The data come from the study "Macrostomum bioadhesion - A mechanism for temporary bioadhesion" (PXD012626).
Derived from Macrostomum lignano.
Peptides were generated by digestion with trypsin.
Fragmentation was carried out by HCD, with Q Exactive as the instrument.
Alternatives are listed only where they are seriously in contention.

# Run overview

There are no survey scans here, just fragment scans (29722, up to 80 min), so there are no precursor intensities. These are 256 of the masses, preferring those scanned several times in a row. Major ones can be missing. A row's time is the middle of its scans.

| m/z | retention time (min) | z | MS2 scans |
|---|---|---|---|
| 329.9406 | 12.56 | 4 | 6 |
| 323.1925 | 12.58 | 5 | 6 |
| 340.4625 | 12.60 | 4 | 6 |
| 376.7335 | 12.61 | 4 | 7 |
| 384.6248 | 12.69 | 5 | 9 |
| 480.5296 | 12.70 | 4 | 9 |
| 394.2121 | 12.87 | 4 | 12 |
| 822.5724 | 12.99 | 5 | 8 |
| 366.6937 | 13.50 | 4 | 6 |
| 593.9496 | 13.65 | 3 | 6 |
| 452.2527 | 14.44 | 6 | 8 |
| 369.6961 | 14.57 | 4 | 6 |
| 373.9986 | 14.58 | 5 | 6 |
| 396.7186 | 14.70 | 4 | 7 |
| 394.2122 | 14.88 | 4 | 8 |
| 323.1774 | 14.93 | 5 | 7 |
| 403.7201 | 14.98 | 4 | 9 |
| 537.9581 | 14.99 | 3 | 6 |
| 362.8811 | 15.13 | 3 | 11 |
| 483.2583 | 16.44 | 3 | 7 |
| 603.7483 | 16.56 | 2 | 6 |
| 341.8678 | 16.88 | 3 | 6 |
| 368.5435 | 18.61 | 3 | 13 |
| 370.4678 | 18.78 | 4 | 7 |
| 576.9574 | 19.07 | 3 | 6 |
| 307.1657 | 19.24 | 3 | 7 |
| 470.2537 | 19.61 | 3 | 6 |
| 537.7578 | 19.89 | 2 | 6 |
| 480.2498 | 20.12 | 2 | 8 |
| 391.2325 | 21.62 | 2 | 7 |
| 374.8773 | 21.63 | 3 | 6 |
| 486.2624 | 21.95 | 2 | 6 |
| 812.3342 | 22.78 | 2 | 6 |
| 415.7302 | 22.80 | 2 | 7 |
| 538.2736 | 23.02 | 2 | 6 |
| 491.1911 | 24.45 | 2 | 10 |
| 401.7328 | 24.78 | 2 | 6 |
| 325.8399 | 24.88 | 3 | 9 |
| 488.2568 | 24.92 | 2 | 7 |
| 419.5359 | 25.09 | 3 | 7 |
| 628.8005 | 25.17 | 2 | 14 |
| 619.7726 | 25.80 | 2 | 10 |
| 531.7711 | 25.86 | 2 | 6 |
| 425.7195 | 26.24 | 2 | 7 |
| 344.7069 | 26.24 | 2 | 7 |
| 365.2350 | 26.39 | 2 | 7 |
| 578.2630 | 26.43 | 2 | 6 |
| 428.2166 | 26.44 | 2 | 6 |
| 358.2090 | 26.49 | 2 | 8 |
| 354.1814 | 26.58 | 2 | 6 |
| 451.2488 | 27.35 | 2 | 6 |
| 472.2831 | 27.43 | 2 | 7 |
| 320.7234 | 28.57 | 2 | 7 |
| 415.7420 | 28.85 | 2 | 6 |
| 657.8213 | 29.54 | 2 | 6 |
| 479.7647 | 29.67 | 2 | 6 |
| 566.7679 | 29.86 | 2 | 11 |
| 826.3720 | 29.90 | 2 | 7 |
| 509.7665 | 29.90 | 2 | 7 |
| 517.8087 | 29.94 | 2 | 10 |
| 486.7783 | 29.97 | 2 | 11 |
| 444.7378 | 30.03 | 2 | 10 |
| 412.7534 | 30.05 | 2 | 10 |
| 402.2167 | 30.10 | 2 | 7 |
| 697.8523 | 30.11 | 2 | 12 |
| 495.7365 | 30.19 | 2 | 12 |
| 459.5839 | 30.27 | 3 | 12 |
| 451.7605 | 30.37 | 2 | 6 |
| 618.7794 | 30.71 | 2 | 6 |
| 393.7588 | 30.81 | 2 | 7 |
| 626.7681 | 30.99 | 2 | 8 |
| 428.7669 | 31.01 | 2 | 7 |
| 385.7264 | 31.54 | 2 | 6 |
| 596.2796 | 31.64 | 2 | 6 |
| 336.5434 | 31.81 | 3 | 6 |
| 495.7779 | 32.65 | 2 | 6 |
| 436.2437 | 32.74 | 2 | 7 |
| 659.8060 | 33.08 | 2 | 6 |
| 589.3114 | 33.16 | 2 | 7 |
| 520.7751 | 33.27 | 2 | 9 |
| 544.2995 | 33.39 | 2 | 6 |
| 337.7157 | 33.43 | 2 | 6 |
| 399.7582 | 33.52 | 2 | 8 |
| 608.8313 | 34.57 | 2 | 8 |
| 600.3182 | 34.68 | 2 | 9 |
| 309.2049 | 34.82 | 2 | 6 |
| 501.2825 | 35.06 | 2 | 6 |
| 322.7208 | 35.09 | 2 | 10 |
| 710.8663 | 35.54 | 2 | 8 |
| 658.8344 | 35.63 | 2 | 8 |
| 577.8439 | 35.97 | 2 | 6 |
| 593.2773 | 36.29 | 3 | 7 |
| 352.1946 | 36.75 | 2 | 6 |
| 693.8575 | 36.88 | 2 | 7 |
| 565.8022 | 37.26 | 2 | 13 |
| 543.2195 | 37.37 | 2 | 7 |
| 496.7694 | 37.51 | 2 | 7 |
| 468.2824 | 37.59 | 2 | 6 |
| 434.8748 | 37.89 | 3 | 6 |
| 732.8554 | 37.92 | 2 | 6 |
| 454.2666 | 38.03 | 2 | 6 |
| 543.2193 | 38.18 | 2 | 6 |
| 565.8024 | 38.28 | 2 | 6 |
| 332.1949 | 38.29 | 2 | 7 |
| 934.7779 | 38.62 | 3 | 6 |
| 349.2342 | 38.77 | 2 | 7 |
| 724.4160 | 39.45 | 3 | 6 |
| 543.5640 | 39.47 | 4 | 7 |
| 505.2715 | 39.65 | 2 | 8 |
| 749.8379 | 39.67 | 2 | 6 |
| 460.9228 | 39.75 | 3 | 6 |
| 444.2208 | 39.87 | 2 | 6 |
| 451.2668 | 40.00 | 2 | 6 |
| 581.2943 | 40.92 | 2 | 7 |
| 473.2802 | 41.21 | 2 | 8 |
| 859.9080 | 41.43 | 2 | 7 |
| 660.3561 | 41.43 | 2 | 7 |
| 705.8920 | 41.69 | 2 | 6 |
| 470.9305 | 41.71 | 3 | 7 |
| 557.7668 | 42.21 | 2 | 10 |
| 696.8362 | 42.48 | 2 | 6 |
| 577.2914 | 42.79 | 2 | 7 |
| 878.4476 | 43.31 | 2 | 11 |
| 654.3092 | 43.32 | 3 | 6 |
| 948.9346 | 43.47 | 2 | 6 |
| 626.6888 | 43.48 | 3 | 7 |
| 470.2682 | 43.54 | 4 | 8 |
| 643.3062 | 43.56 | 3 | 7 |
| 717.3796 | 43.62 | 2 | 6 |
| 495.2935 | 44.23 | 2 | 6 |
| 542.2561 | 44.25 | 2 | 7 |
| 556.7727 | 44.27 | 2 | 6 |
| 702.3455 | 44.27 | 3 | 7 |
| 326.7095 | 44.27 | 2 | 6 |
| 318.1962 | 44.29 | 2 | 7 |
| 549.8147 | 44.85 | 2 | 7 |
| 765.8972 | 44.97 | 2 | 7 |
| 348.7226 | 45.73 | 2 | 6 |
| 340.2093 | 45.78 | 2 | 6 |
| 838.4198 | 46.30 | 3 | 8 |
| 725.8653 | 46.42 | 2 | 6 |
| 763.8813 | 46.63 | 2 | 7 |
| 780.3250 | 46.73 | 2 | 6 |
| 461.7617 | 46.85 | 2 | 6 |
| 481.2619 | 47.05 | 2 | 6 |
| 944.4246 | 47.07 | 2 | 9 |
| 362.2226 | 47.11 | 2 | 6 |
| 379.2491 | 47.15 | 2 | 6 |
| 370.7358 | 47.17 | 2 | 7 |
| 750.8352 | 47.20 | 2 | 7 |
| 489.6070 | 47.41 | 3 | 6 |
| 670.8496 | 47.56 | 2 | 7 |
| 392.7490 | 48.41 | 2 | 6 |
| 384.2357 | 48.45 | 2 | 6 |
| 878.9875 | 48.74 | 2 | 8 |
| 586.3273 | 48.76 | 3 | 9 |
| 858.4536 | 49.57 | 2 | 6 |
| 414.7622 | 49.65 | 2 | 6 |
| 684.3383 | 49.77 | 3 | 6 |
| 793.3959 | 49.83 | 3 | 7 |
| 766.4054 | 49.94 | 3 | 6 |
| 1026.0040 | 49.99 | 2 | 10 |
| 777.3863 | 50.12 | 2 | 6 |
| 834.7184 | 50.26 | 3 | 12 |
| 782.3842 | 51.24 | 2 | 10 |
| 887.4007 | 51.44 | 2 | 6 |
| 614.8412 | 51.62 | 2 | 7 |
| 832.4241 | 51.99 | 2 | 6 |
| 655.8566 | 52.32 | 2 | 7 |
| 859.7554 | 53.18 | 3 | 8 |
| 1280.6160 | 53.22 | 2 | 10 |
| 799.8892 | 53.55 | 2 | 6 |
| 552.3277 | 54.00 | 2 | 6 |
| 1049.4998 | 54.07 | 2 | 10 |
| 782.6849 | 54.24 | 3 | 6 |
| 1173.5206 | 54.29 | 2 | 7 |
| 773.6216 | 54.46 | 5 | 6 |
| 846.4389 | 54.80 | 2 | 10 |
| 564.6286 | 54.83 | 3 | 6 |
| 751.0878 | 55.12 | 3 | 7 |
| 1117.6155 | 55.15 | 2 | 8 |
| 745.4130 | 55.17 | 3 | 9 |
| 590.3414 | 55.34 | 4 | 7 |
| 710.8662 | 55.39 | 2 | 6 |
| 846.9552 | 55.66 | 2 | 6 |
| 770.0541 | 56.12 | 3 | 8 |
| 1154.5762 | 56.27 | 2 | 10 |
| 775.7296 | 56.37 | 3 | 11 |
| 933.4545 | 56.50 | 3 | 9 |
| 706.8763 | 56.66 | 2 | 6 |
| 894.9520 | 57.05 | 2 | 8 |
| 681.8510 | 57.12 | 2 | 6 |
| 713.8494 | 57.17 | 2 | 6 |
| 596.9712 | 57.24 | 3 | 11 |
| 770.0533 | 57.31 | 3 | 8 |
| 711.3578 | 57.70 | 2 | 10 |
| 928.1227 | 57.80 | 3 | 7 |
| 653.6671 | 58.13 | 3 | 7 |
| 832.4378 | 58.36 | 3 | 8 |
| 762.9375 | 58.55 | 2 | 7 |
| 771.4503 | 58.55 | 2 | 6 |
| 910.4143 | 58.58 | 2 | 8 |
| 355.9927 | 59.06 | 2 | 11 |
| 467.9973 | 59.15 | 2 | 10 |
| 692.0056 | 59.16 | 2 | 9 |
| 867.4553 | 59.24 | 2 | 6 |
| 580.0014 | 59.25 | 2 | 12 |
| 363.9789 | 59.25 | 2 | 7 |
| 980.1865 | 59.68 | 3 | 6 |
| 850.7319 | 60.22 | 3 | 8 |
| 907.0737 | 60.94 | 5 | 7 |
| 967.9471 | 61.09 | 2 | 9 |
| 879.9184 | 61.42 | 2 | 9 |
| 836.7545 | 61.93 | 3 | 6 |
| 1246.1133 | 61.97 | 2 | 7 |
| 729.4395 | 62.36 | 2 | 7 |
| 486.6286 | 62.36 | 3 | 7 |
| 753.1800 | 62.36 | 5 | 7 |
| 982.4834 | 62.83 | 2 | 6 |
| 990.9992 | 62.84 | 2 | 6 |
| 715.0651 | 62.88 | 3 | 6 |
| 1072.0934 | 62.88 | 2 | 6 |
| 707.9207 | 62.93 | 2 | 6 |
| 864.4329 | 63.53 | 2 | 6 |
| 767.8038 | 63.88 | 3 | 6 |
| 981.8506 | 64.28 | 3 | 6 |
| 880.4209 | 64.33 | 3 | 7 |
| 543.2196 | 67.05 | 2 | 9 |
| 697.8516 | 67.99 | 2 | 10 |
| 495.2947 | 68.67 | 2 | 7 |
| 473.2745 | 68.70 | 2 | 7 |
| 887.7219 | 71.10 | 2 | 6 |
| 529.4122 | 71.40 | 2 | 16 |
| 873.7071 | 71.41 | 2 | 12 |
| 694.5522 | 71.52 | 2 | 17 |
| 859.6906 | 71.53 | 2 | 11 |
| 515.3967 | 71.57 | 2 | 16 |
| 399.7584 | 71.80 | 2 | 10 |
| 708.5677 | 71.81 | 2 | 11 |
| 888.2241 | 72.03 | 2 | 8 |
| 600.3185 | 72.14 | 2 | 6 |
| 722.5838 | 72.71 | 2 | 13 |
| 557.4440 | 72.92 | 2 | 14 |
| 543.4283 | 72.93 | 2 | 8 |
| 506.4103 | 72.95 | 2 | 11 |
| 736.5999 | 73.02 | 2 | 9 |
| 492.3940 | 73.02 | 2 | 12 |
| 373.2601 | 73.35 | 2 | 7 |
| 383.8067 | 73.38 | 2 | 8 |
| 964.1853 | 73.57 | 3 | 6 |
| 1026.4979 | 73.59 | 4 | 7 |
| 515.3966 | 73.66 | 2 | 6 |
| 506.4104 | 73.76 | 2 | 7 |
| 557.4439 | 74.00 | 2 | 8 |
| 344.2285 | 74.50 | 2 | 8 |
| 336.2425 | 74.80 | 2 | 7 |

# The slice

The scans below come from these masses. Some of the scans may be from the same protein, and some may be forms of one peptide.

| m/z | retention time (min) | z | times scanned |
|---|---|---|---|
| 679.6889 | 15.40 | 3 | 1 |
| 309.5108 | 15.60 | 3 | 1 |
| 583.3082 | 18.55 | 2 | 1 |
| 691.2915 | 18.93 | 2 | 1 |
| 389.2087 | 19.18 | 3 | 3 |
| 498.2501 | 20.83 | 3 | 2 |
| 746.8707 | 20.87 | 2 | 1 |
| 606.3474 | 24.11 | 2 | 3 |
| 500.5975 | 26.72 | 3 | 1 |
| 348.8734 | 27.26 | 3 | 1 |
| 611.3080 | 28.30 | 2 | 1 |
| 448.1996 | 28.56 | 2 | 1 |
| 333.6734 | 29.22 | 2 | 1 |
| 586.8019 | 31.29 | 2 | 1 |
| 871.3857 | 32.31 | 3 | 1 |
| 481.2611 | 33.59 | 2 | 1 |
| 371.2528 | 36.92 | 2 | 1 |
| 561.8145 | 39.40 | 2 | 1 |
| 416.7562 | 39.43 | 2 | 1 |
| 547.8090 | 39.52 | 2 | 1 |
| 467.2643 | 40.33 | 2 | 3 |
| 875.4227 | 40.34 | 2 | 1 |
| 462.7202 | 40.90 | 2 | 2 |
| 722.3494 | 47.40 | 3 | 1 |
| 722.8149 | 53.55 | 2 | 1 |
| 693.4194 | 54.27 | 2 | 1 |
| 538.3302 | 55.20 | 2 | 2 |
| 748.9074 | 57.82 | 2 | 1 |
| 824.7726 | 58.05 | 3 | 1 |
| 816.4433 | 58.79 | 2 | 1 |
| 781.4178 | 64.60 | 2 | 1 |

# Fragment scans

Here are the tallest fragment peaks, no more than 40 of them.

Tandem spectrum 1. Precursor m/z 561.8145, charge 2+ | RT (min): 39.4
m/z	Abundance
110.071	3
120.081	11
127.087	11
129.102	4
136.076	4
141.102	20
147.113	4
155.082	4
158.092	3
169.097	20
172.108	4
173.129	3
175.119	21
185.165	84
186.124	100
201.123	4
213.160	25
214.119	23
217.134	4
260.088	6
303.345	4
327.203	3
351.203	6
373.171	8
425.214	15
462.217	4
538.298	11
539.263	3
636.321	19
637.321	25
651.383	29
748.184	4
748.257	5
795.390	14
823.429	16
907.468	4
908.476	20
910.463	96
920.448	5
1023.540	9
Match: VLSGDLISYR (firm, 99%)
Source protein: Cubilin (BOX15_Mlig033701g1, A0A267F135)
Peak assignments: 136.076 -> imm. Y, 158.092 -> y1-NH3, 173.129 -> internal-LS-CO, 175.119 -> y1, 185.165 -> a2, 201.123 -> internal-LS, 213.160 -> b2, 260.088 -> internal-SGD, 373.171 -> internal-LSGD, 425.214 -> y3, 538.298 -> y4, 651.383 -> y5, 823.429 -> y7, 910.463 -> y8, 1023.540 -> y9
Likely co-fragmented peptide: NVLGTPGMGFK (2+, m/z 560.80): 147.113 -> y1, 214.119 -> b2, 327.203 -> b3, 351.203 -> y3, 539.263 -> y5, 636.321 -> y6, 907.468 -> y9

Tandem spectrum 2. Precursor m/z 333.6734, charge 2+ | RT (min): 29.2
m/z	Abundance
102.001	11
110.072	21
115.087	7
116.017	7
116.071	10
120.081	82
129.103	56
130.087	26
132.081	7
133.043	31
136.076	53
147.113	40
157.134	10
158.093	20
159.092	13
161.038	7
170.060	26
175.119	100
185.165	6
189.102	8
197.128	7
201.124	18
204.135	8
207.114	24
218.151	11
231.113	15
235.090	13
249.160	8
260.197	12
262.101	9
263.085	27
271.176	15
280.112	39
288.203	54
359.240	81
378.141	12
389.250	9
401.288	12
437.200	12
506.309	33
Match: no reliable match

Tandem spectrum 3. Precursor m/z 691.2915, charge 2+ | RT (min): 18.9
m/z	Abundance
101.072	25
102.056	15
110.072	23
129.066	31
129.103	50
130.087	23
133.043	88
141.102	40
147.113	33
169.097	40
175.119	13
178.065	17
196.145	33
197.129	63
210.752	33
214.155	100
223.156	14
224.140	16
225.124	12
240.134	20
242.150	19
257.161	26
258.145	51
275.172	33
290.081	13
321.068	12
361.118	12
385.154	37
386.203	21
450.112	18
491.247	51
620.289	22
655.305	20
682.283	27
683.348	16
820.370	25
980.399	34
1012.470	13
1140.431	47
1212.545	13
Match: QIC(cam)C(cam)EAESEQK (firm, 99%)
Source protein: Beta'-coat protein (BOX15_Mlig008776g2, A0A267EXK6)
Peak assignments: 101.072 -> a1, 102.056 -> imm. E, 129.103 -> y1-H2O, 130.087 -> y1-NH3, 133.043 -> imm. C(cam), 147.113 -> y1, 214.155 -> a2, 224.140 -> b2-H2O, 225.124 -> b2-NH3, 242.150 -> b2, 257.161 -> y2-H2O, 258.145 -> y2-NH3, 275.172 -> y2, 290.081 -> internal-C(cam)E, 321.068 -> internal-C(cam)C(cam), 361.118 -> internal-C(cam)EA, 385.154 -> b3-NH3, 386.203 -> y3-H2O, 450.112 -> internal-C(cam)C(cam)E, 491.247 -> y4, 620.289 -> y5, 682.283 -> prec-H2O^2+, 820.370 -> y7, 980.399 -> y8, 1140.431 -> y9

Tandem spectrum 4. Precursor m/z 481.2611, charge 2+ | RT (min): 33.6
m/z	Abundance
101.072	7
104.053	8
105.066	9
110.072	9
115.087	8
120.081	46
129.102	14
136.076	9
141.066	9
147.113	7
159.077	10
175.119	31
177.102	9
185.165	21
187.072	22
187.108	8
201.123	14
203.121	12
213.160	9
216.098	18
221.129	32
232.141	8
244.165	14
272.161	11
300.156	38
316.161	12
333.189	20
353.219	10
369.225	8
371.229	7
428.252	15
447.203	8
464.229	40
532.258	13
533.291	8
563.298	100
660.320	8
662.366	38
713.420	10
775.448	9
Match: ADLVVMGTR (firm, 99%)
Source protein: UspA domain-containing protein (BOX15_Mlig004291g1, A0A267EWV0)
Peak assignments: 104.053 -> imm. M, 159.077 -> a2, 175.119 -> y1, 185.165 -> internal-LV-CO, 187.072 -> b2, 213.160 -> internal-LV, 272.161 -> a3, 300.156 -> b3, 316.161 -> y3-NH3, 333.189 -> y3, 447.203 -> y4-NH3, 464.229 -> y4, 563.298 -> y5, 662.366 -> y6, 775.448 -> y7

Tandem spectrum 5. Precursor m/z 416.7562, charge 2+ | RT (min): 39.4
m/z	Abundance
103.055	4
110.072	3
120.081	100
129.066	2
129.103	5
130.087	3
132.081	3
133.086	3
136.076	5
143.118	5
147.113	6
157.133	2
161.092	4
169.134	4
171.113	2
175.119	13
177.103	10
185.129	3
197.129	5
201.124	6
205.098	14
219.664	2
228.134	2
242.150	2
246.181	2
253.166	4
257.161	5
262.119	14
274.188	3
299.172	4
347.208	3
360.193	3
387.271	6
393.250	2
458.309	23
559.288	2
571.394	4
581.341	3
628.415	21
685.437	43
Match: FGGLAIVR (firm, 99%)
Source protein: Cubilin (BOX15_Mlig033701g1, A0A267F135)
Peak assignments: 120.081 -> imm. F, 143.118 -> internal-GL-CO, 157.133 -> internal-LA-CO, 171.113 -> internal-GL, 175.119 -> y1, 177.103 -> a2, 185.129 -> internal-LA, 205.098 -> b2, 228.134 -> internal-GGL, 242.150 -> internal-GLA, 257.161 -> y2-NH3, 262.119 -> b3, 274.188 -> y2, 299.172 -> internal-GGLA, 387.271 -> y3, 458.309 -> y4, 571.394 -> y5, 628.415 -> y6, 685.437 -> y7

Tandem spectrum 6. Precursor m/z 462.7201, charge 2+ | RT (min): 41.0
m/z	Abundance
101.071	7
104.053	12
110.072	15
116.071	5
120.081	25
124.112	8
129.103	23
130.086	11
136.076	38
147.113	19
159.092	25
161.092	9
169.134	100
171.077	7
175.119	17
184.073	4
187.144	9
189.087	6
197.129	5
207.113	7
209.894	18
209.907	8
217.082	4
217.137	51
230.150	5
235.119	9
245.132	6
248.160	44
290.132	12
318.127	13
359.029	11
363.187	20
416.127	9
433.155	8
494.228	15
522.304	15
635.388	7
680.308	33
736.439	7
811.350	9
Match: (ac)-SSTDTPFK (tentative, 60%); anything else (tentative, 40%)
Source protein: Sec23_trunk domain-containing protein (A0A1I8F656), if the peptide is right
Peak assignments: 120.081 -> imm. F, 129.103 -> y1-H2O, 130.086 -> y1-NH3, 147.113 -> y1, 189.087 -> a2, 217.082 -> b2, 290.132 -> a3, 318.127 -> b3, 433.155 -> b4

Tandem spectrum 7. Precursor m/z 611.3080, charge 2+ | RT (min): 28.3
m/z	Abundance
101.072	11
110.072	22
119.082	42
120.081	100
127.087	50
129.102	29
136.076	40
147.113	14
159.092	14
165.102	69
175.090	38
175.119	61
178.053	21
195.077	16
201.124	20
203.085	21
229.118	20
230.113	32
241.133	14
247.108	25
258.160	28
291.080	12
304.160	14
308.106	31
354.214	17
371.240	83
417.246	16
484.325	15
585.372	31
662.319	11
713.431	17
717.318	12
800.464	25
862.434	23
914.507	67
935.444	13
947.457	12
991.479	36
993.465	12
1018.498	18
Match: FC(cam)NSQTIPVR (firm, 99%)
Source protein: Cubilin (BOX15_Mlig033701g1, A0A267F135)
Peak assignments: 101.072 -> imm. Q, 120.081 -> imm. F, 175.119 -> y1, 308.106 -> b2, 354.214 -> y3-NH3, 371.240 -> y3, 484.325 -> y4, 585.372 -> y5, 713.431 -> y6, 800.464 -> y7, 914.507 -> y8

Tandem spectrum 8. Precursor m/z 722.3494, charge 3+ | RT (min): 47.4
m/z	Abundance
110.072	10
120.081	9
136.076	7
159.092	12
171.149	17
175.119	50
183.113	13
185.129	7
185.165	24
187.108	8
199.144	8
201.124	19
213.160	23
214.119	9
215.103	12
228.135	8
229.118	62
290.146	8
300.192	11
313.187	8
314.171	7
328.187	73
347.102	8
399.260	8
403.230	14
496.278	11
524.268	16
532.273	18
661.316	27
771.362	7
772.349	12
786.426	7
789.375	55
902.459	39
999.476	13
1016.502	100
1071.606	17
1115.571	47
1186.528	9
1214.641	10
Match: VLIAVDGSSHSQNAFDWYR (tentative, 60%); anything else (tentative, 40%)
Source protein: UspA domain-containing protein (BOX15_Mlig004291g1, A0A267EWV0), if the peptide is right
Peak assignments: 110.072 -> imm. H, 120.081 -> imm. F, 136.076 -> imm. Y, 159.092 -> imm. W, 175.119 -> y1, 185.165 -> a2, 213.160 -> b2, 524.268 -> y3, 1186.528 -> y9
Likely co-fragmented peptide: LDVVNLQEELDR (2+, m/z 721.88): 229.118 -> b2, 290.146 -> y2, 328.187 -> b3, 403.230 -> y3, 532.273 -> y4, 661.316 -> y5, 789.375 -> y6, 902.459 -> y7, 1016.502 -> y8, 1115.571 -> y9, 1214.641 -> y10

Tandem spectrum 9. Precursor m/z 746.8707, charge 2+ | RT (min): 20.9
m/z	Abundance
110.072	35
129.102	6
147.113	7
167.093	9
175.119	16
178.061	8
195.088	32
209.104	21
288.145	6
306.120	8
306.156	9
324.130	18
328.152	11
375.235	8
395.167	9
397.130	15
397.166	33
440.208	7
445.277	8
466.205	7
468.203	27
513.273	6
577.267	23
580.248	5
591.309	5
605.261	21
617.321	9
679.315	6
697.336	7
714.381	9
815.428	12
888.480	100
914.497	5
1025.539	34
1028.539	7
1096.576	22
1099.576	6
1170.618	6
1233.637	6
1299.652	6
Match: VC(cam)HAHPTVSESLR (firm, 99%)
Source protein: Dihydrolipoyl dehydrogenase (A0A1I8J1H2)
Peak assignments: 110.072 -> imm. H, 175.119 -> y1, 209.104 -> internal-HA, 306.156 -> internal-AHP, 375.235 -> y3, 397.166 -> b3, 440.208 -> a4, 468.203 -> b4, 513.273 -> y9^2+, 577.267 -> a5, 591.309 -> y5, 605.261 -> b5, 617.321 -> y11^2+, 697.336 -> y12^2+, 888.480 -> y8, 1025.539 -> y9, 1096.576 -> y10, 1233.637 -> y11

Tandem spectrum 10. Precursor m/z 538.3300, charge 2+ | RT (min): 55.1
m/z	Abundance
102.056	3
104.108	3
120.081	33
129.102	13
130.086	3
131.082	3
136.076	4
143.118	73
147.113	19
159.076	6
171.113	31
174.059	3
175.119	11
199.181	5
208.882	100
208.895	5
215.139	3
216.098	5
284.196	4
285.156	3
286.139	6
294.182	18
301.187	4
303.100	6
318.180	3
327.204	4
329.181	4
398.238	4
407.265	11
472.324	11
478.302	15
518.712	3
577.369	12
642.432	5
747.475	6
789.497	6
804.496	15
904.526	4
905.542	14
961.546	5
Match: GLTGGIVALFK (firm, 99%)
Source protein: Dihydrolipoyl dehydrogenase (A0A1I8J1H2)
Peak assignments: 120.081 -> imm. F, 129.102 -> y1-H2O, 130.086 -> y1-NH3, 131.082 -> internal-TG-CO, 143.118 -> a2, 147.113 -> y1, 159.076 -> internal-TG, 171.113 -> b2, 215.139 -> internal-LT, 216.098 -> internal-TGG, 284.196 -> internal-IVA, 294.182 -> y2, 301.187 -> a4, 327.204 -> internal-GGIV, 329.181 -> b4, 407.265 -> y3, 478.302 -> y4, 577.369 -> y5, 747.475 -> y7, 804.496 -> y8, 905.542 -> y9

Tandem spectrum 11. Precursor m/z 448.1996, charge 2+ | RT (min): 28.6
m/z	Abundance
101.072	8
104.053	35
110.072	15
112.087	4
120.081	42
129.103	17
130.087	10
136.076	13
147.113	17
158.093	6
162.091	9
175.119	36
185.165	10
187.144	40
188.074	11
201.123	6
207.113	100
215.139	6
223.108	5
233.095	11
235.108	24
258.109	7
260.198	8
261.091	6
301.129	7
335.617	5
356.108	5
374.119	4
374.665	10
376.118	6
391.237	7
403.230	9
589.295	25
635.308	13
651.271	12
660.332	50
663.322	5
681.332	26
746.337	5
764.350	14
Match: MEEDMLK (firm, 99%)
Source protein: Stathmin (A0A1I8HPD2)
Peak assignments: 104.053 -> imm. M, 129.103 -> y1-H2O, 130.087 -> y1-NH3, 147.113 -> y1, 233.095 -> a2, 260.198 -> y2, 261.091 -> b2, 391.237 -> y3, 635.308 -> y5, 746.337 -> y6-H2O, 764.350 -> y6

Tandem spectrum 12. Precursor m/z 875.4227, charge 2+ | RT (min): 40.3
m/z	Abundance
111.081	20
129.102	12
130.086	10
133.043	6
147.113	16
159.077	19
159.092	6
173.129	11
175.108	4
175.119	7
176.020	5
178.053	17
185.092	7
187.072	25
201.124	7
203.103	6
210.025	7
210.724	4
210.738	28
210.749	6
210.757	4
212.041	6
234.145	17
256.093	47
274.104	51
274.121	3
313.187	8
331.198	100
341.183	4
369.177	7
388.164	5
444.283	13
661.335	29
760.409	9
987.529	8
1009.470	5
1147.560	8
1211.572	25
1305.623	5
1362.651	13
Match: DASLGGTC(cam)LNVGC(cam)IPSK as its M+1 isotope (firm, 99%)
Source protein: Dihydrolipoyl dehydrogenase (A0A1I8J1H2)
Peak assignments: 129.102 -> y1-H2O, 130.086 -> y1-NH3, 133.043 -> imm. C(cam), 147.113 -> y1, 159.077 -> a2, 173.129 -> internal-SL-CO, 185.092 -> internal-PS, 187.072 -> b2, 201.124 -> internal-SL, 234.145 -> y2, 256.093 -> b3-H2O, 274.104 -> b3, 274.121 -> internal-C(cam)L, 313.187 -> y3-H2O, 331.198 -> y3, 369.177 -> b4-H2O, 388.164 -> internal-C(cam)LN, 444.283 -> y4, 661.335 -> y6, 760.409 -> y7, 987.529 -> y9, 1147.560 -> y10, 1305.623 -> y12, 1362.651 -> y13

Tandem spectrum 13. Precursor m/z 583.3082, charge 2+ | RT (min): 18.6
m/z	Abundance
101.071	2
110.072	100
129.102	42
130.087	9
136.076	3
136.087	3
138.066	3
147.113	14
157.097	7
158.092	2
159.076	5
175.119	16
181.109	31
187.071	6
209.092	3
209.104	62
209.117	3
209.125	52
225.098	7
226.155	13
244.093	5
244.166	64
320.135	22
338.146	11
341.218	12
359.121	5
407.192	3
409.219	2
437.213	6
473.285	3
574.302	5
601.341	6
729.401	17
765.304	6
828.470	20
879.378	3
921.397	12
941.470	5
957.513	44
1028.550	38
Match: HAEVQQANLR (firm, 99%)
Source protein: Beta'-coat protein (BOX15_Mlig008776g2, A0A267EXK6)
Peak assignments: 101.071 -> imm. Q, 110.072 -> imm. H, 158.092 -> y1-NH3, 175.119 -> y1, 181.109 -> a2, 209.104 -> b2, 320.135 -> b3-H2O, 338.146 -> b3, 409.219 -> a4, 437.213 -> b4, 473.285 -> y4, 574.302 -> prec-H2O^2+, 601.341 -> y5, 729.401 -> y6, 828.470 -> y7, 957.513 -> y8, 1028.550 -> y9

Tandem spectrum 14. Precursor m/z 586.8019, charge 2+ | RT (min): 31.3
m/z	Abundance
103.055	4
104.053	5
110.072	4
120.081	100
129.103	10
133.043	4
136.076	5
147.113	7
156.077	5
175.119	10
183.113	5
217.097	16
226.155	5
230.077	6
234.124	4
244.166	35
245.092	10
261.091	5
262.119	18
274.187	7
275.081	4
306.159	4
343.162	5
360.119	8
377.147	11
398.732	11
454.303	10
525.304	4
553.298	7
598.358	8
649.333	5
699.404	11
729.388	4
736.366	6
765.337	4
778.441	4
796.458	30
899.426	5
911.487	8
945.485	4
Match: FNDPTGSPLPK (firm, 99%)
Source protein: Cubilin (BOX15_Mlig033701g1, A0A267F135)
Peak assignments: 120.081 -> imm. F, 129.103 -> y1-H2O, 147.113 -> y1, 226.155 -> y2-H2O, 230.077 -> internal-ND, 234.124 -> a2, 244.166 -> y2, 245.092 -> b2-NH3, 262.119 -> b2, 343.162 -> internal-PTGS, 360.119 -> b3-NH3, 377.147 -> b3, 398.732 -> y8^2+, 454.303 -> y4, 553.298 -> internal-PTGSPL, 598.358 -> y6, 699.404 -> y7, 778.441 -> y8-H2O, 796.458 -> y8, 911.487 -> y9

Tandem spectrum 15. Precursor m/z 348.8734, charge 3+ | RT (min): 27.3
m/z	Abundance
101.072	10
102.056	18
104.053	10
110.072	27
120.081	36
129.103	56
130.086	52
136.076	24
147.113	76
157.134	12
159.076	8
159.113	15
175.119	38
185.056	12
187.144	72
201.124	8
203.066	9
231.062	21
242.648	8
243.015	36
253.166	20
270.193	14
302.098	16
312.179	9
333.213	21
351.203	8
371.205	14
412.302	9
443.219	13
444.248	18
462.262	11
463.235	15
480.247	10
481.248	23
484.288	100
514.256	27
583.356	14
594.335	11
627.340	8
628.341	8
Match: IRVDVESVK (firm, 99%)
Source protein: Dihydrolipoyl dehydrogenase (A0A1I8J1H2)
Peak assignments: 102.056 -> imm. E, 129.103 -> y1-H2O, 130.086 -> y1-NH3, 147.113 -> y1, 242.648 -> b4^2+, 253.166 -> b2-NH3, 270.193 -> b2, 333.213 -> y3, 371.205 -> internal-RVD, 444.248 -> y4-H2O, 484.288 -> b4, 583.356 -> b5

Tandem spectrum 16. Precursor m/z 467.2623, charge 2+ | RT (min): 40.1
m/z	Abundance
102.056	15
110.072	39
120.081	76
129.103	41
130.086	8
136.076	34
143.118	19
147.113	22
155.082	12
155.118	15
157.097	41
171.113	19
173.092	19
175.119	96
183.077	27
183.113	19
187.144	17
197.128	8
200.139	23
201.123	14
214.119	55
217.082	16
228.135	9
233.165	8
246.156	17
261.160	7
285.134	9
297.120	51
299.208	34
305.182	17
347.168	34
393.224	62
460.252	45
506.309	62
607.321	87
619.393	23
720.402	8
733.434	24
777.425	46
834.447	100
Match: VGGLFLGN(deam)R (firm, 98%)
Source protein: Cubilin (BOX15_Mlig033701g1, A0A267F135)
Peak assignments: 120.081 -> imm. F, 129.103 -> a2, 143.118 -> internal-GL-CO, 157.097 -> b2, 171.113 -> internal-GL, 175.119 -> y1, 214.119 -> b3, 228.135 -> internal-GGL, 233.165 -> internal-LF-CO, 261.160 -> internal-LF, 347.168 -> y3, 460.252 -> y4, 607.321 -> y5, 720.402 -> y6, 777.425 -> y7, 834.447 -> y8

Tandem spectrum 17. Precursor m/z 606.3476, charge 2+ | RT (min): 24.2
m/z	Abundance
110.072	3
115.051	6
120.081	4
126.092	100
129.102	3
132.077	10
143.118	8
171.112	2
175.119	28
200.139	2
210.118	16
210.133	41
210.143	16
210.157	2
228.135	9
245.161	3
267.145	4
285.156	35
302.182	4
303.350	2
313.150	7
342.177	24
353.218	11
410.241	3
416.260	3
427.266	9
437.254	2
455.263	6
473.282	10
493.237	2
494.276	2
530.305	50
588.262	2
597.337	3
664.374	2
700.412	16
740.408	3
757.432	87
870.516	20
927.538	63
Match: QVNIAQQALAR (tentative, 50%); anything else (tentative, 50%)
Source protein: UBC core domain-containing protein (BOX15_Mlig024531g1, A0A267GU12), if the peptide is right
Peak assignments: 175.119 -> y1, 200.139 -> a2, 228.135 -> b2, 342.177 -> b3, 427.266 -> a4, 437.254 -> b4-H2O, 455.263 -> b4, 597.337 -> prec-H2O^2+, 740.408 -> y7-NH3, 757.432 -> y7, 870.516 -> y8

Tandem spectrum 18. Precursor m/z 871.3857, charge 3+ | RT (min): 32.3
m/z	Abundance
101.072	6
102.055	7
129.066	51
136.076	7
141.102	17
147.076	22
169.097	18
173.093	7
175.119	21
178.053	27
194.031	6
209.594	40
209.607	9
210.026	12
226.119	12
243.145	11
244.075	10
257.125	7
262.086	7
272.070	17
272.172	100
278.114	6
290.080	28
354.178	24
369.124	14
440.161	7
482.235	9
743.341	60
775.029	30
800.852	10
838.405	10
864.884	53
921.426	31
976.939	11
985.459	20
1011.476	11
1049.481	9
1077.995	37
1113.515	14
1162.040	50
Match: EC(cam)PAGQQLGADGTC(cam)RPC(cam)PVGYYR (firm, 99%)
Source protein: Cubilin (BOX15_Mlig033701g1, A0A267F135)
Peak assignments: 101.072 -> imm. Q, 102.055 -> a1, 129.066 -> internal-AG, 136.076 -> imm. Y, 141.102 -> internal-PA-CO, 169.097 -> internal-PA, 175.119 -> y1, 226.119 -> internal-PAG, 257.125 -> internal-QQ, 262.086 -> a2, 272.070 -> b2-H2O, 290.080 -> b2, 354.178 -> internal-PAGQ, 369.124 -> b3-H2O, 440.161 -> b4-H2O, 482.235 -> internal-PAGQQ, 743.341 -> y12^2+, 775.029 -> y21^3+, 800.852 -> y13^2+, 864.884 -> y15^2+, 921.426 -> y16^2+, 976.939 -> y17-NH3^2+, 985.459 -> y17^2+, 1011.476 -> y8, 1049.481 -> y18^2+, 1077.995 -> y19^2+, 1113.515 -> y20^2+, 1162.040 -> y21^2+

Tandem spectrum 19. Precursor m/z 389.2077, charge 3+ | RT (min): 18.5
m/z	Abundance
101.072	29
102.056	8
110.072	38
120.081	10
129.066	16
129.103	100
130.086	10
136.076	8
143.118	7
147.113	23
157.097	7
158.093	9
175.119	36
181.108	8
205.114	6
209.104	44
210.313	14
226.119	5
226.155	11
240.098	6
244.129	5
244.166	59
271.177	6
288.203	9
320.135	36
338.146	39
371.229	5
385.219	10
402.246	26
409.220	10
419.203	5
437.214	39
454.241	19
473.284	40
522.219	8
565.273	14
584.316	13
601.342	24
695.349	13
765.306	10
Same neutral mass as scan 13, in a different charge state and at about the same time. The peaks in common include that scan's b2, b3, b4, y1, y4 and y5.
Match: HAEVQQANLR (firm, 99%)
Source protein: Beta'-coat protein (BOX15_Mlig008776g2, A0A267EXK6)
Peak assignments: 101.072 -> imm. Q, 102.056 -> imm. E, 110.072 -> imm. H, 158.093 -> y1-NH3, 175.119 -> y1, 181.108 -> a2, 209.104 -> b2, 271.177 -> y2-NH3, 288.203 -> y2, 320.135 -> b3-H2O, 338.146 -> b3, 385.219 -> y3-NH3, 402.246 -> y3, 409.220 -> a4, 419.203 -> b4-H2O, 437.214 -> b4, 473.284 -> y4, 565.273 -> b5, 584.316 -> y5-NH3, 601.342 -> y5

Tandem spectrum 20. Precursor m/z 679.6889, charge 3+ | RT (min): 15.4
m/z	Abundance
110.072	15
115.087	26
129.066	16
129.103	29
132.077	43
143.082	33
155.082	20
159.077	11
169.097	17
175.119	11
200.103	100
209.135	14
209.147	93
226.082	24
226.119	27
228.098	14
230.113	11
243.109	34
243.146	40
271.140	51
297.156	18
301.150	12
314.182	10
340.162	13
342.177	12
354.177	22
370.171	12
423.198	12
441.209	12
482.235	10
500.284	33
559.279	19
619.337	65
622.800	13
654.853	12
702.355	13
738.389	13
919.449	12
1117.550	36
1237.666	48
Match: AAGAASTGAAAPAGQQQKPQQK (good, 90%)
Source protein: Sex-determining region Y protein (BOX15_Mlig005286g1, A0A267FZI0)
Peak assignments: 115.087 -> a2, 129.103 -> y1-H2O, 143.082 -> b2, 200.103 -> b3, 226.119 -> internal-PAG, 230.113 -> internal-AAS, 243.146 -> a4, 271.140 -> b4, 297.156 -> internal-APAG, 301.150 -> internal-TGAA, 314.182 -> a5, 342.177 -> b5, 354.177 -> internal-PQQ, 482.235 -> internal-PAGQQ, 500.284 -> y4, 619.337 -> y11^2+, 654.853 -> y12^2+, 1237.666 -> y11

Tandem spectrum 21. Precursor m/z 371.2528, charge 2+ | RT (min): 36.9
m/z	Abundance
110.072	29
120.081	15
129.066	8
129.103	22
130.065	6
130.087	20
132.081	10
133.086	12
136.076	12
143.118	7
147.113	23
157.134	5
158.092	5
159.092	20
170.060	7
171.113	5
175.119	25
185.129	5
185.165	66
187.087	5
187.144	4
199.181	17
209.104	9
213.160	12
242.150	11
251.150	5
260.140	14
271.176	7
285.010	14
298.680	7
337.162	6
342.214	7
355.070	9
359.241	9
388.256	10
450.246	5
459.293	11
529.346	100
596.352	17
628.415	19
Match: LVGIALR (fair, 70%); anything else (speculative, 30%)
Source protein: Cubilin (BOX15_Mlig033701g1, A0A267F135), if the peptide is right
Peak assignments: 143.118 -> internal-GI-CO, 157.134 -> internal-IA-CO, 158.092 -> y1-NH3, 171.113 -> internal-GI, 175.119 -> y1, 185.129 -> internal-IA, 185.165 -> a2, 213.160 -> b2, 242.150 -> internal-GIA, 271.176 -> y2-NH3, 342.214 -> y3-NH3, 359.241 -> y3, 529.346 -> y5, 628.415 -> y6

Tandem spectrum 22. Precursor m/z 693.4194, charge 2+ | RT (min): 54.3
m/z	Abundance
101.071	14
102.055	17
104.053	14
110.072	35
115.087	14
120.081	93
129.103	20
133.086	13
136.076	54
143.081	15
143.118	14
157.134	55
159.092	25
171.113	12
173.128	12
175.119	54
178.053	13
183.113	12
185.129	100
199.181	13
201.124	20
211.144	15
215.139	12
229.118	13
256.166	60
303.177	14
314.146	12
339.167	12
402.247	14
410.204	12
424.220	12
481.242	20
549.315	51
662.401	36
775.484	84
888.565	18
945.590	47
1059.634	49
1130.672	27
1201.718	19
Match: LAAANGILIFVQR (firm, 99%)
Source protein: Cubilin (BOX15_Mlig033701g1, A0A267F135)
Peak assignments: 101.071 -> imm. Q, 115.087 -> internal-AA-CO, 120.081 -> imm. F, 143.081 -> internal-AA, 143.118 -> internal-GI-CO, 157.134 -> a2, 171.113 -> internal-GI, 175.119 -> y1, 185.129 -> b2, 256.166 -> b3, 303.177 -> y2, 314.146 -> internal-AANG, 402.247 -> y3, 424.220 -> b5-NH3, 481.242 -> b6-NH3, 549.315 -> y4, 662.401 -> y5, 775.484 -> y6, 888.565 -> y7, 945.590 -> y8, 1059.634 -> y9, 1130.672 -> y10, 1201.718 -> y11

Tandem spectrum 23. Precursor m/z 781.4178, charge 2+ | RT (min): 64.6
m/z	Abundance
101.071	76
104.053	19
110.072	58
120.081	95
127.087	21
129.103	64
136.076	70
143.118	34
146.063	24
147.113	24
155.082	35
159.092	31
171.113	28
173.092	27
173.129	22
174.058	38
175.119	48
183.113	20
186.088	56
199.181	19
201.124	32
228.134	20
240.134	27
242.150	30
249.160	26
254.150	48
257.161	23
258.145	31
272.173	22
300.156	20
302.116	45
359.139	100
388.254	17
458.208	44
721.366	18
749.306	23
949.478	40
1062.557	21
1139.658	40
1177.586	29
Match: ISALDIIDC(cam)VSSLR (good, 90%)
Source protein: Cubilin (BOX15_Mlig033701g1, A0A267F135)
Peak assignments: 173.129 -> a2, 175.119 -> y1, 183.113 -> b2-H2O, 201.124 -> b2, 254.150 -> b3-H2O, 721.366 -> y6, 949.478 -> y8, 1062.557 -> y9, 1177.586 -> y10

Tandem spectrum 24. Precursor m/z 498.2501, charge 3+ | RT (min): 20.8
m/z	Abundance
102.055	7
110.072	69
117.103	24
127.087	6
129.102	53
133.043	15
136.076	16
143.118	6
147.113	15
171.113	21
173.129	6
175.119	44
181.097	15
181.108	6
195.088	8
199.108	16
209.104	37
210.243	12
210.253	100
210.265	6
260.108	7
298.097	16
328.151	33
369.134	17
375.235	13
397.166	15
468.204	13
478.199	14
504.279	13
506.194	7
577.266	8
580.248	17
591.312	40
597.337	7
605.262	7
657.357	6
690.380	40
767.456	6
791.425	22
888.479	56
The same neutral mass as scan 9, at another charge and at about the same time. The peaks in common include scan 9's b3, b4, b5, y1, y3, y5 and y8.
Match: VC(cam)HAHPTVSESLR (firm, 99%)
Source protein: Dihydrolipoyl dehydrogenase (A0A1I8J1H2)
Peak assignments: 102.055 -> imm. E, 110.072 -> imm. H, 133.043 -> imm. C(cam), 171.113 -> internal-PT-CO, 175.119 -> y1, 181.097 -> internal-PT-H2O, 181.108 -> internal-HA-CO, 199.108 -> internal-PT, 209.104 -> internal-HA, 260.108 -> b2, 298.097 -> internal-C(cam)H, 369.134 -> internal-C(cam)HA, 375.235 -> y3, 397.166 -> b3, 468.204 -> b4, 504.279 -> y4, 506.194 -> internal-C(cam)HAH, 577.266 -> a5, 591.312 -> y5, 605.262 -> b5, 690.380 -> y6, 791.425 -> y7, 888.479 -> y8

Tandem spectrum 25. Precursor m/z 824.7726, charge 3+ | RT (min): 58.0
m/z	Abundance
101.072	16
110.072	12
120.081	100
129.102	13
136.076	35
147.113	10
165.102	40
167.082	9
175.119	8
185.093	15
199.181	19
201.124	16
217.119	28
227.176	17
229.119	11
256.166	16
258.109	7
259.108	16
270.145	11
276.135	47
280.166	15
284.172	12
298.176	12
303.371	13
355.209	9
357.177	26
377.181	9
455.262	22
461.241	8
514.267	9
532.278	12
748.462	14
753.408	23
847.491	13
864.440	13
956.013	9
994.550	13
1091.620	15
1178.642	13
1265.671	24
Match: FQTSVPSIYAIGDVIQGPMLAHK (good, 90%)
Source protein: Dihydrolipoyl dehydrogenase (A0A1I8J1H2)
Peak assignments: 101.072 -> imm. Q, 110.072 -> imm. H, 120.081 -> imm. F, 129.102 -> y1-H2O, 136.076 -> imm. Y, 147.113 -> y1, 167.082 -> internal-PS-H2O, 185.093 -> internal-PS, 201.124 -> internal-SI, 259.108 -> b2-NH3, 276.135 -> b2, 280.166 -> internal-PSI-H2O, 284.172 -> y2, 298.176 -> internal-PSI, 355.209 -> y3, 357.177 -> internal-AIGD, 377.181 -> b3, 461.241 -> internal-PSIY, 532.278 -> internal-PSIYA, 753.408 -> y7, 864.440 -> y8-NH3, 994.550 -> y9, 1265.671 -> y12

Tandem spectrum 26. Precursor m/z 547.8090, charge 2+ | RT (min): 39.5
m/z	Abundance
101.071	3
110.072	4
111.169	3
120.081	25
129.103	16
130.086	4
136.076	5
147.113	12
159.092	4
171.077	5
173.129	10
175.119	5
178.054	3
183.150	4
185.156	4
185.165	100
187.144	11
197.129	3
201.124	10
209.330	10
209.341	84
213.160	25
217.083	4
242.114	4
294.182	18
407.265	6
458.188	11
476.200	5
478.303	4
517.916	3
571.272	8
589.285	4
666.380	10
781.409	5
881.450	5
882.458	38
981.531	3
Match: IVTN(deam)TSALFK (firm, 99%)
Source protein: Cubilin (BOX15_Mlig033701g1, A0A267F135)
Peak assignments: 120.081 -> imm. F, 129.103 -> y1-H2O, 130.086 -> y1-NH3, 147.113 -> y1, 173.129 -> internal-VT-CO, 185.165 -> a2, 201.124 -> internal-VT, 213.160 -> b2, 217.083 -> internal-TN(deam), 294.182 -> y2, 407.265 -> y3, 478.303 -> y4, 666.380 -> y6, 781.409 -> y7, 882.458 -> y8, 981.531 -> y9

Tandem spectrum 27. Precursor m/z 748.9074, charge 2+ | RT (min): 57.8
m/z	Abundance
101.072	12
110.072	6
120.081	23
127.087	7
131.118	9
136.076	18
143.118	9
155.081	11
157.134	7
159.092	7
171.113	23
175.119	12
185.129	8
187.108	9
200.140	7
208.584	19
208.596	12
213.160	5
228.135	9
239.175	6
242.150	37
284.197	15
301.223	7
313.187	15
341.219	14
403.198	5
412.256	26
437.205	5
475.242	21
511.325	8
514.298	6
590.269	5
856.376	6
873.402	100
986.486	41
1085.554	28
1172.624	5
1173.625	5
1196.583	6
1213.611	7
Match: no peptide assigned

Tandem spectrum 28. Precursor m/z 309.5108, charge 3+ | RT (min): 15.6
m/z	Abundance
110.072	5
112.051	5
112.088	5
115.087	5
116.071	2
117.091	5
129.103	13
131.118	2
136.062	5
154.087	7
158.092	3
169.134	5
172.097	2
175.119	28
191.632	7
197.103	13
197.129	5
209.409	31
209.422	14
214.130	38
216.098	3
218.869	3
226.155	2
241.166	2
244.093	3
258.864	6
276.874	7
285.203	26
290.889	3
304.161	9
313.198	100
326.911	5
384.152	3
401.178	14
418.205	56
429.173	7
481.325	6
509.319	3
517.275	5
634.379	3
Match: GRVPVNER (firm, 99%)
Source protein: Dihydrolipoyl dehydrogenase (A0A1I8J1H2)
Peak assignments: 112.088 -> imm. R-NH3, 158.092 -> y1-NH3, 169.134 -> internal-VP-CO, 175.119 -> y1, 197.103 -> b2-NH3, 197.129 -> internal-VP, 214.130 -> b2, 216.098 -> internal-NE-CO, 244.093 -> internal-NE, 285.203 -> a3, 304.161 -> y2, 313.198 -> b3, 401.178 -> y3-NH3, 418.205 -> y3, 481.325 -> a5, 509.319 -> b5, 517.275 -> y4

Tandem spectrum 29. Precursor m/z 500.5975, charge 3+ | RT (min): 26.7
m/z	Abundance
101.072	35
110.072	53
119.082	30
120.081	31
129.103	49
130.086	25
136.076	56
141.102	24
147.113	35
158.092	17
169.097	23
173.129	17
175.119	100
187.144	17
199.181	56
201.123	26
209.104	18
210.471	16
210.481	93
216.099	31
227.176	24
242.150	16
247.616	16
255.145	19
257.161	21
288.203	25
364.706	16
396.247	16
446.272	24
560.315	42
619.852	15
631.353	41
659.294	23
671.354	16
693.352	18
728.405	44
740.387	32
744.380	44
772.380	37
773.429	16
Match: TC(cam)GRPSLPANSIAR (firm, 99%)
Source protein: Cubilin (BOX15_Mlig033701g1, A0A267F135)
Peak assignments: 158.092 -> y1-NH3, 175.119 -> y1, 364.706 -> y7^2+, 446.272 -> y4, 560.315 -> y5, 619.852 -> y12^2+, 631.353 -> y6, 659.294 -> b6, 728.405 -> y7, 744.380 -> a7, 772.380 -> b7

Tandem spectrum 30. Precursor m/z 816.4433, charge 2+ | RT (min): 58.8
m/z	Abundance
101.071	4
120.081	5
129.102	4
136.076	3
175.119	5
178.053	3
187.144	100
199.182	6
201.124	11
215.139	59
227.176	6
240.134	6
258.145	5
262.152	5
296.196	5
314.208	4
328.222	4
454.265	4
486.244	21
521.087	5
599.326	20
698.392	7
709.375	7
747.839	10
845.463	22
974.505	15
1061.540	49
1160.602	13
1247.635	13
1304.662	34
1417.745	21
Match: TILGSVSEFVISHSR (firm, 99%)
Source protein: UspA domain-containing protein (BOX15_Mlig004291g1, A0A267EWV0)
Peak assignments: 120.081 -> imm. F, 175.119 -> y1, 187.144 -> a2, 199.182 -> internal-IL-CO, 201.124 -> internal-IS, 215.139 -> b2, 227.176 -> internal-IL, 240.134 -> internal-LGS-H2O, 258.145 -> internal-LGS, 262.152 -> y2, 328.222 -> b3, 454.265 -> b5-H2O, 486.244 -> y4, 599.326 -> y5, 698.392 -> y6, 709.375 -> y13^2+, 845.463 -> y7, 974.505 -> y8, 1061.540 -> y9, 1160.602 -> y10, 1247.635 -> y11, 1304.662 -> y12, 1417.745 -> y13

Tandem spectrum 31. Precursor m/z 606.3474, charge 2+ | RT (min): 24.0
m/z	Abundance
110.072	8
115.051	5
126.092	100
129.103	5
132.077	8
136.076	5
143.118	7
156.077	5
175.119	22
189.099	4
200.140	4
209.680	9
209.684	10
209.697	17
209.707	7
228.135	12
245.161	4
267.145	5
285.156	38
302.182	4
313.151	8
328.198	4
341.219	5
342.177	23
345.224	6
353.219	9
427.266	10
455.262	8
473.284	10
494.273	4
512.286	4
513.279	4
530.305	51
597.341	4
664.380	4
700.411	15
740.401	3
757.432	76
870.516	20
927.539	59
Match: QVNIAQQALAR (tentative, 55%); anything else (tentative, 45%)
Source protein: UBC core domain-containing protein (BOX15_Mlig024531g1, A0A267GU12), if the peptide is right
Peak assignments: 175.119 -> y1, 200.140 -> a2, 228.135 -> b2, 342.177 -> b3, 427.266 -> a4, 455.262 -> b4, 597.341 -> prec-H2O^2+, 740.401 -> y7-NH3, 757.432 -> y7, 870.516 -> y8

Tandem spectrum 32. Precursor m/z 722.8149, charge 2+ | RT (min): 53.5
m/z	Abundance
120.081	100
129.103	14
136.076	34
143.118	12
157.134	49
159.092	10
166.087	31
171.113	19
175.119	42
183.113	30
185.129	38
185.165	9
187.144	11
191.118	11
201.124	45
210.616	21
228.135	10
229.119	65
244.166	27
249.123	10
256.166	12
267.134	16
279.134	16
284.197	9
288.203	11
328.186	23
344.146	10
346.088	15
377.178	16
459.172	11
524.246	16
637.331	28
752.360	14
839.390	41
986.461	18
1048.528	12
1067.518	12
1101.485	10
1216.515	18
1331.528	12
Match: LDDDFSDLFSN(deam)R (firm, 98%)
Source protein: Cubilin (BOX15_Mlig033701g1, A0A267F135)
Peak assignments: 120.081 -> imm. F, 175.119 -> y1, 201.124 -> a2, 229.119 -> b2, 344.146 -> b3, 346.088 -> internal-DDD, 377.178 -> y3, 459.172 -> b4, 524.246 -> y4, 637.331 -> y5, 752.360 -> y6, 839.390 -> y7, 986.461 -> y8, 1101.485 -> y9, 1216.515 -> y10

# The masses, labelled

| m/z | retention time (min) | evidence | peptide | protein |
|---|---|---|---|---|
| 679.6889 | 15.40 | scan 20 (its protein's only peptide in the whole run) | AAGAASTGAAAPAGQQQKPQQK | Sex-determining region Y protein (A0A267FZI0) (rests on one peptide) |
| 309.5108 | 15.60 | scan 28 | GRVPVNER | Dihydrolipoyl dehydrogenase (A0A1I8J1H2) |
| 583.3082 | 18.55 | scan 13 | HAEVQQANLR | Beta'-coat protein (A0A267EXK6) |
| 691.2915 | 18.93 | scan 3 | QIC(cam)C(cam)EAESEQK | Beta'-coat protein (A0A267EXK6) |
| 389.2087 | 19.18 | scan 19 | HAEVQQANLR | Beta'-coat protein (A0A267EXK6) |
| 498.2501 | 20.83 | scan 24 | VC(cam)HAHPTVSESLR | Dihydrolipoyl dehydrogenase (A0A1I8J1H2) |
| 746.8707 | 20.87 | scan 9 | VC(cam)HAHPTVSESLR | Dihydrolipoyl dehydrogenase (A0A1I8J1H2) |
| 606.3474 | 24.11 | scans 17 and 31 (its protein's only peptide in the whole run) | QVNIAQQALAR (uncertain) | UBC core domain-containing protein (A0A267GU12), if the peptide is right (rests on one peptide) |
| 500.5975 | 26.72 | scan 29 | TC(cam)GRPSLPANSIAR | Cubilin (A0A267F135) |
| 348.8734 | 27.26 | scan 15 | IRVDVESVK | Dihydrolipoyl dehydrogenase (A0A1I8J1H2) |
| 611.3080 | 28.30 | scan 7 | FC(cam)NSQTIPVR | Cubilin (A0A267F135) |
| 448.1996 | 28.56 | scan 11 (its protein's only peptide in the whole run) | MEEDMLK | Stathmin (A0A1I8HPD2) (rests on one peptide) |
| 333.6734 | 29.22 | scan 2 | unknown | - |
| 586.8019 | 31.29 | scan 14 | FNDPTGSPLPK | Cubilin (A0A267F135) |
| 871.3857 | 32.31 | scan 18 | EC(cam)PAGQQLGADGTC(cam)RPC(cam)PVGYYR | Cubilin (A0A267F135) |
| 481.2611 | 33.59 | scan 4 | ADLVVMGTR | UspA domain-containing protein (A0A267EWV0) |
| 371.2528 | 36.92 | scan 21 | LVGIALR (uncertain) | Cubilin (A0A267F135), if the peptide is right |
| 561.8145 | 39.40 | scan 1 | VLSGDLISYR | Cubilin (A0A267F135) |
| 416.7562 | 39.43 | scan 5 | FGGLAIVR | Cubilin (A0A267F135) |
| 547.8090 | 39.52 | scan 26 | IVTN(deam)TSALFK | Cubilin (A0A267F135) |
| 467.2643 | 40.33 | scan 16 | VGGLFLGN(deam)R | Cubilin (A0A267F135) |
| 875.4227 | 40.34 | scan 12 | DASLGGTC(cam)LNVGC(cam)IPSK as its M+1 isotope | Dihydrolipoyl dehydrogenase (A0A1I8J1H2) |
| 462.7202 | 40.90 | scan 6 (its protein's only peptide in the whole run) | (ac)-SSTDTPFK (uncertain) | Sec23_trunk domain-containing protein (A0A1I8F656), if the peptide is right (rests on one peptide) |
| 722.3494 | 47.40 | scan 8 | VLIAVDGSSHSQNAFDWYR (uncertain) | UspA domain-containing protein (A0A267EWV0), if the peptide is right |
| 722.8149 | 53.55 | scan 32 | LDDDFSDLFSN(deam)R | Cubilin (A0A267F135) |
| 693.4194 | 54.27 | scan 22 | LAAANGILIFVQR | Cubilin (A0A267F135) |
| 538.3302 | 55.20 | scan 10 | GLTGGIVALFK | Dihydrolipoyl dehydrogenase (A0A1I8J1H2) |
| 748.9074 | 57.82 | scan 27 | unknown | - |
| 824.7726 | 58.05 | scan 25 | FQTSVPSIYAIGDVIQGPMLAHK | Dihydrolipoyl dehydrogenase (A0A1I8J1H2) |
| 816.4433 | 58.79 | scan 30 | TILGSVSEFVISHSR | UspA domain-containing protein (A0A267EWV0) |
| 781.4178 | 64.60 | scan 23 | ISALDIIDC(cam)VSSLR | Cubilin (A0A267F135) |

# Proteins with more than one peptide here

- Scans 1, 5, 7, 14, 16, 18, 22, 23, 26, 29 and 32: 11 peptides of Cubilin (BOX15_Mlig033701g1, A0A267F135). These scans cover residues 631-653, 709-716, 1718-1731, 2250-2261, 2271-2281, 2606-2618, 3610-3619, 4055-4064, 5172-5181 and 5604-5626 of its 5869 residues. Scan 21 may belong here too.
- Scans 3, 13 and 19: 2 peptides of Beta'-coat protein (BOX15_Mlig008776g2, A0A267EXK6). These scans cover residues 321-330 and 663-673 of its 937 residues.
- Scans 4 and 30: 2 peptides of UspA domain-containing protein (BOX15_Mlig004291g1, A0A267EWV0). These scans cover residues 121-129 and 137-151 of its 163 residues. Scan 8 may belong here too.
- Scans 9, 10, 12, 15, 24, 25 and 28: 6 peptides of Dihydrolipoyl dehydrogenase (A0A1I8J1H2). These scans cover residues 60-76, 120-130, 276-284, 322-352 and 470-482 of its 497 residues.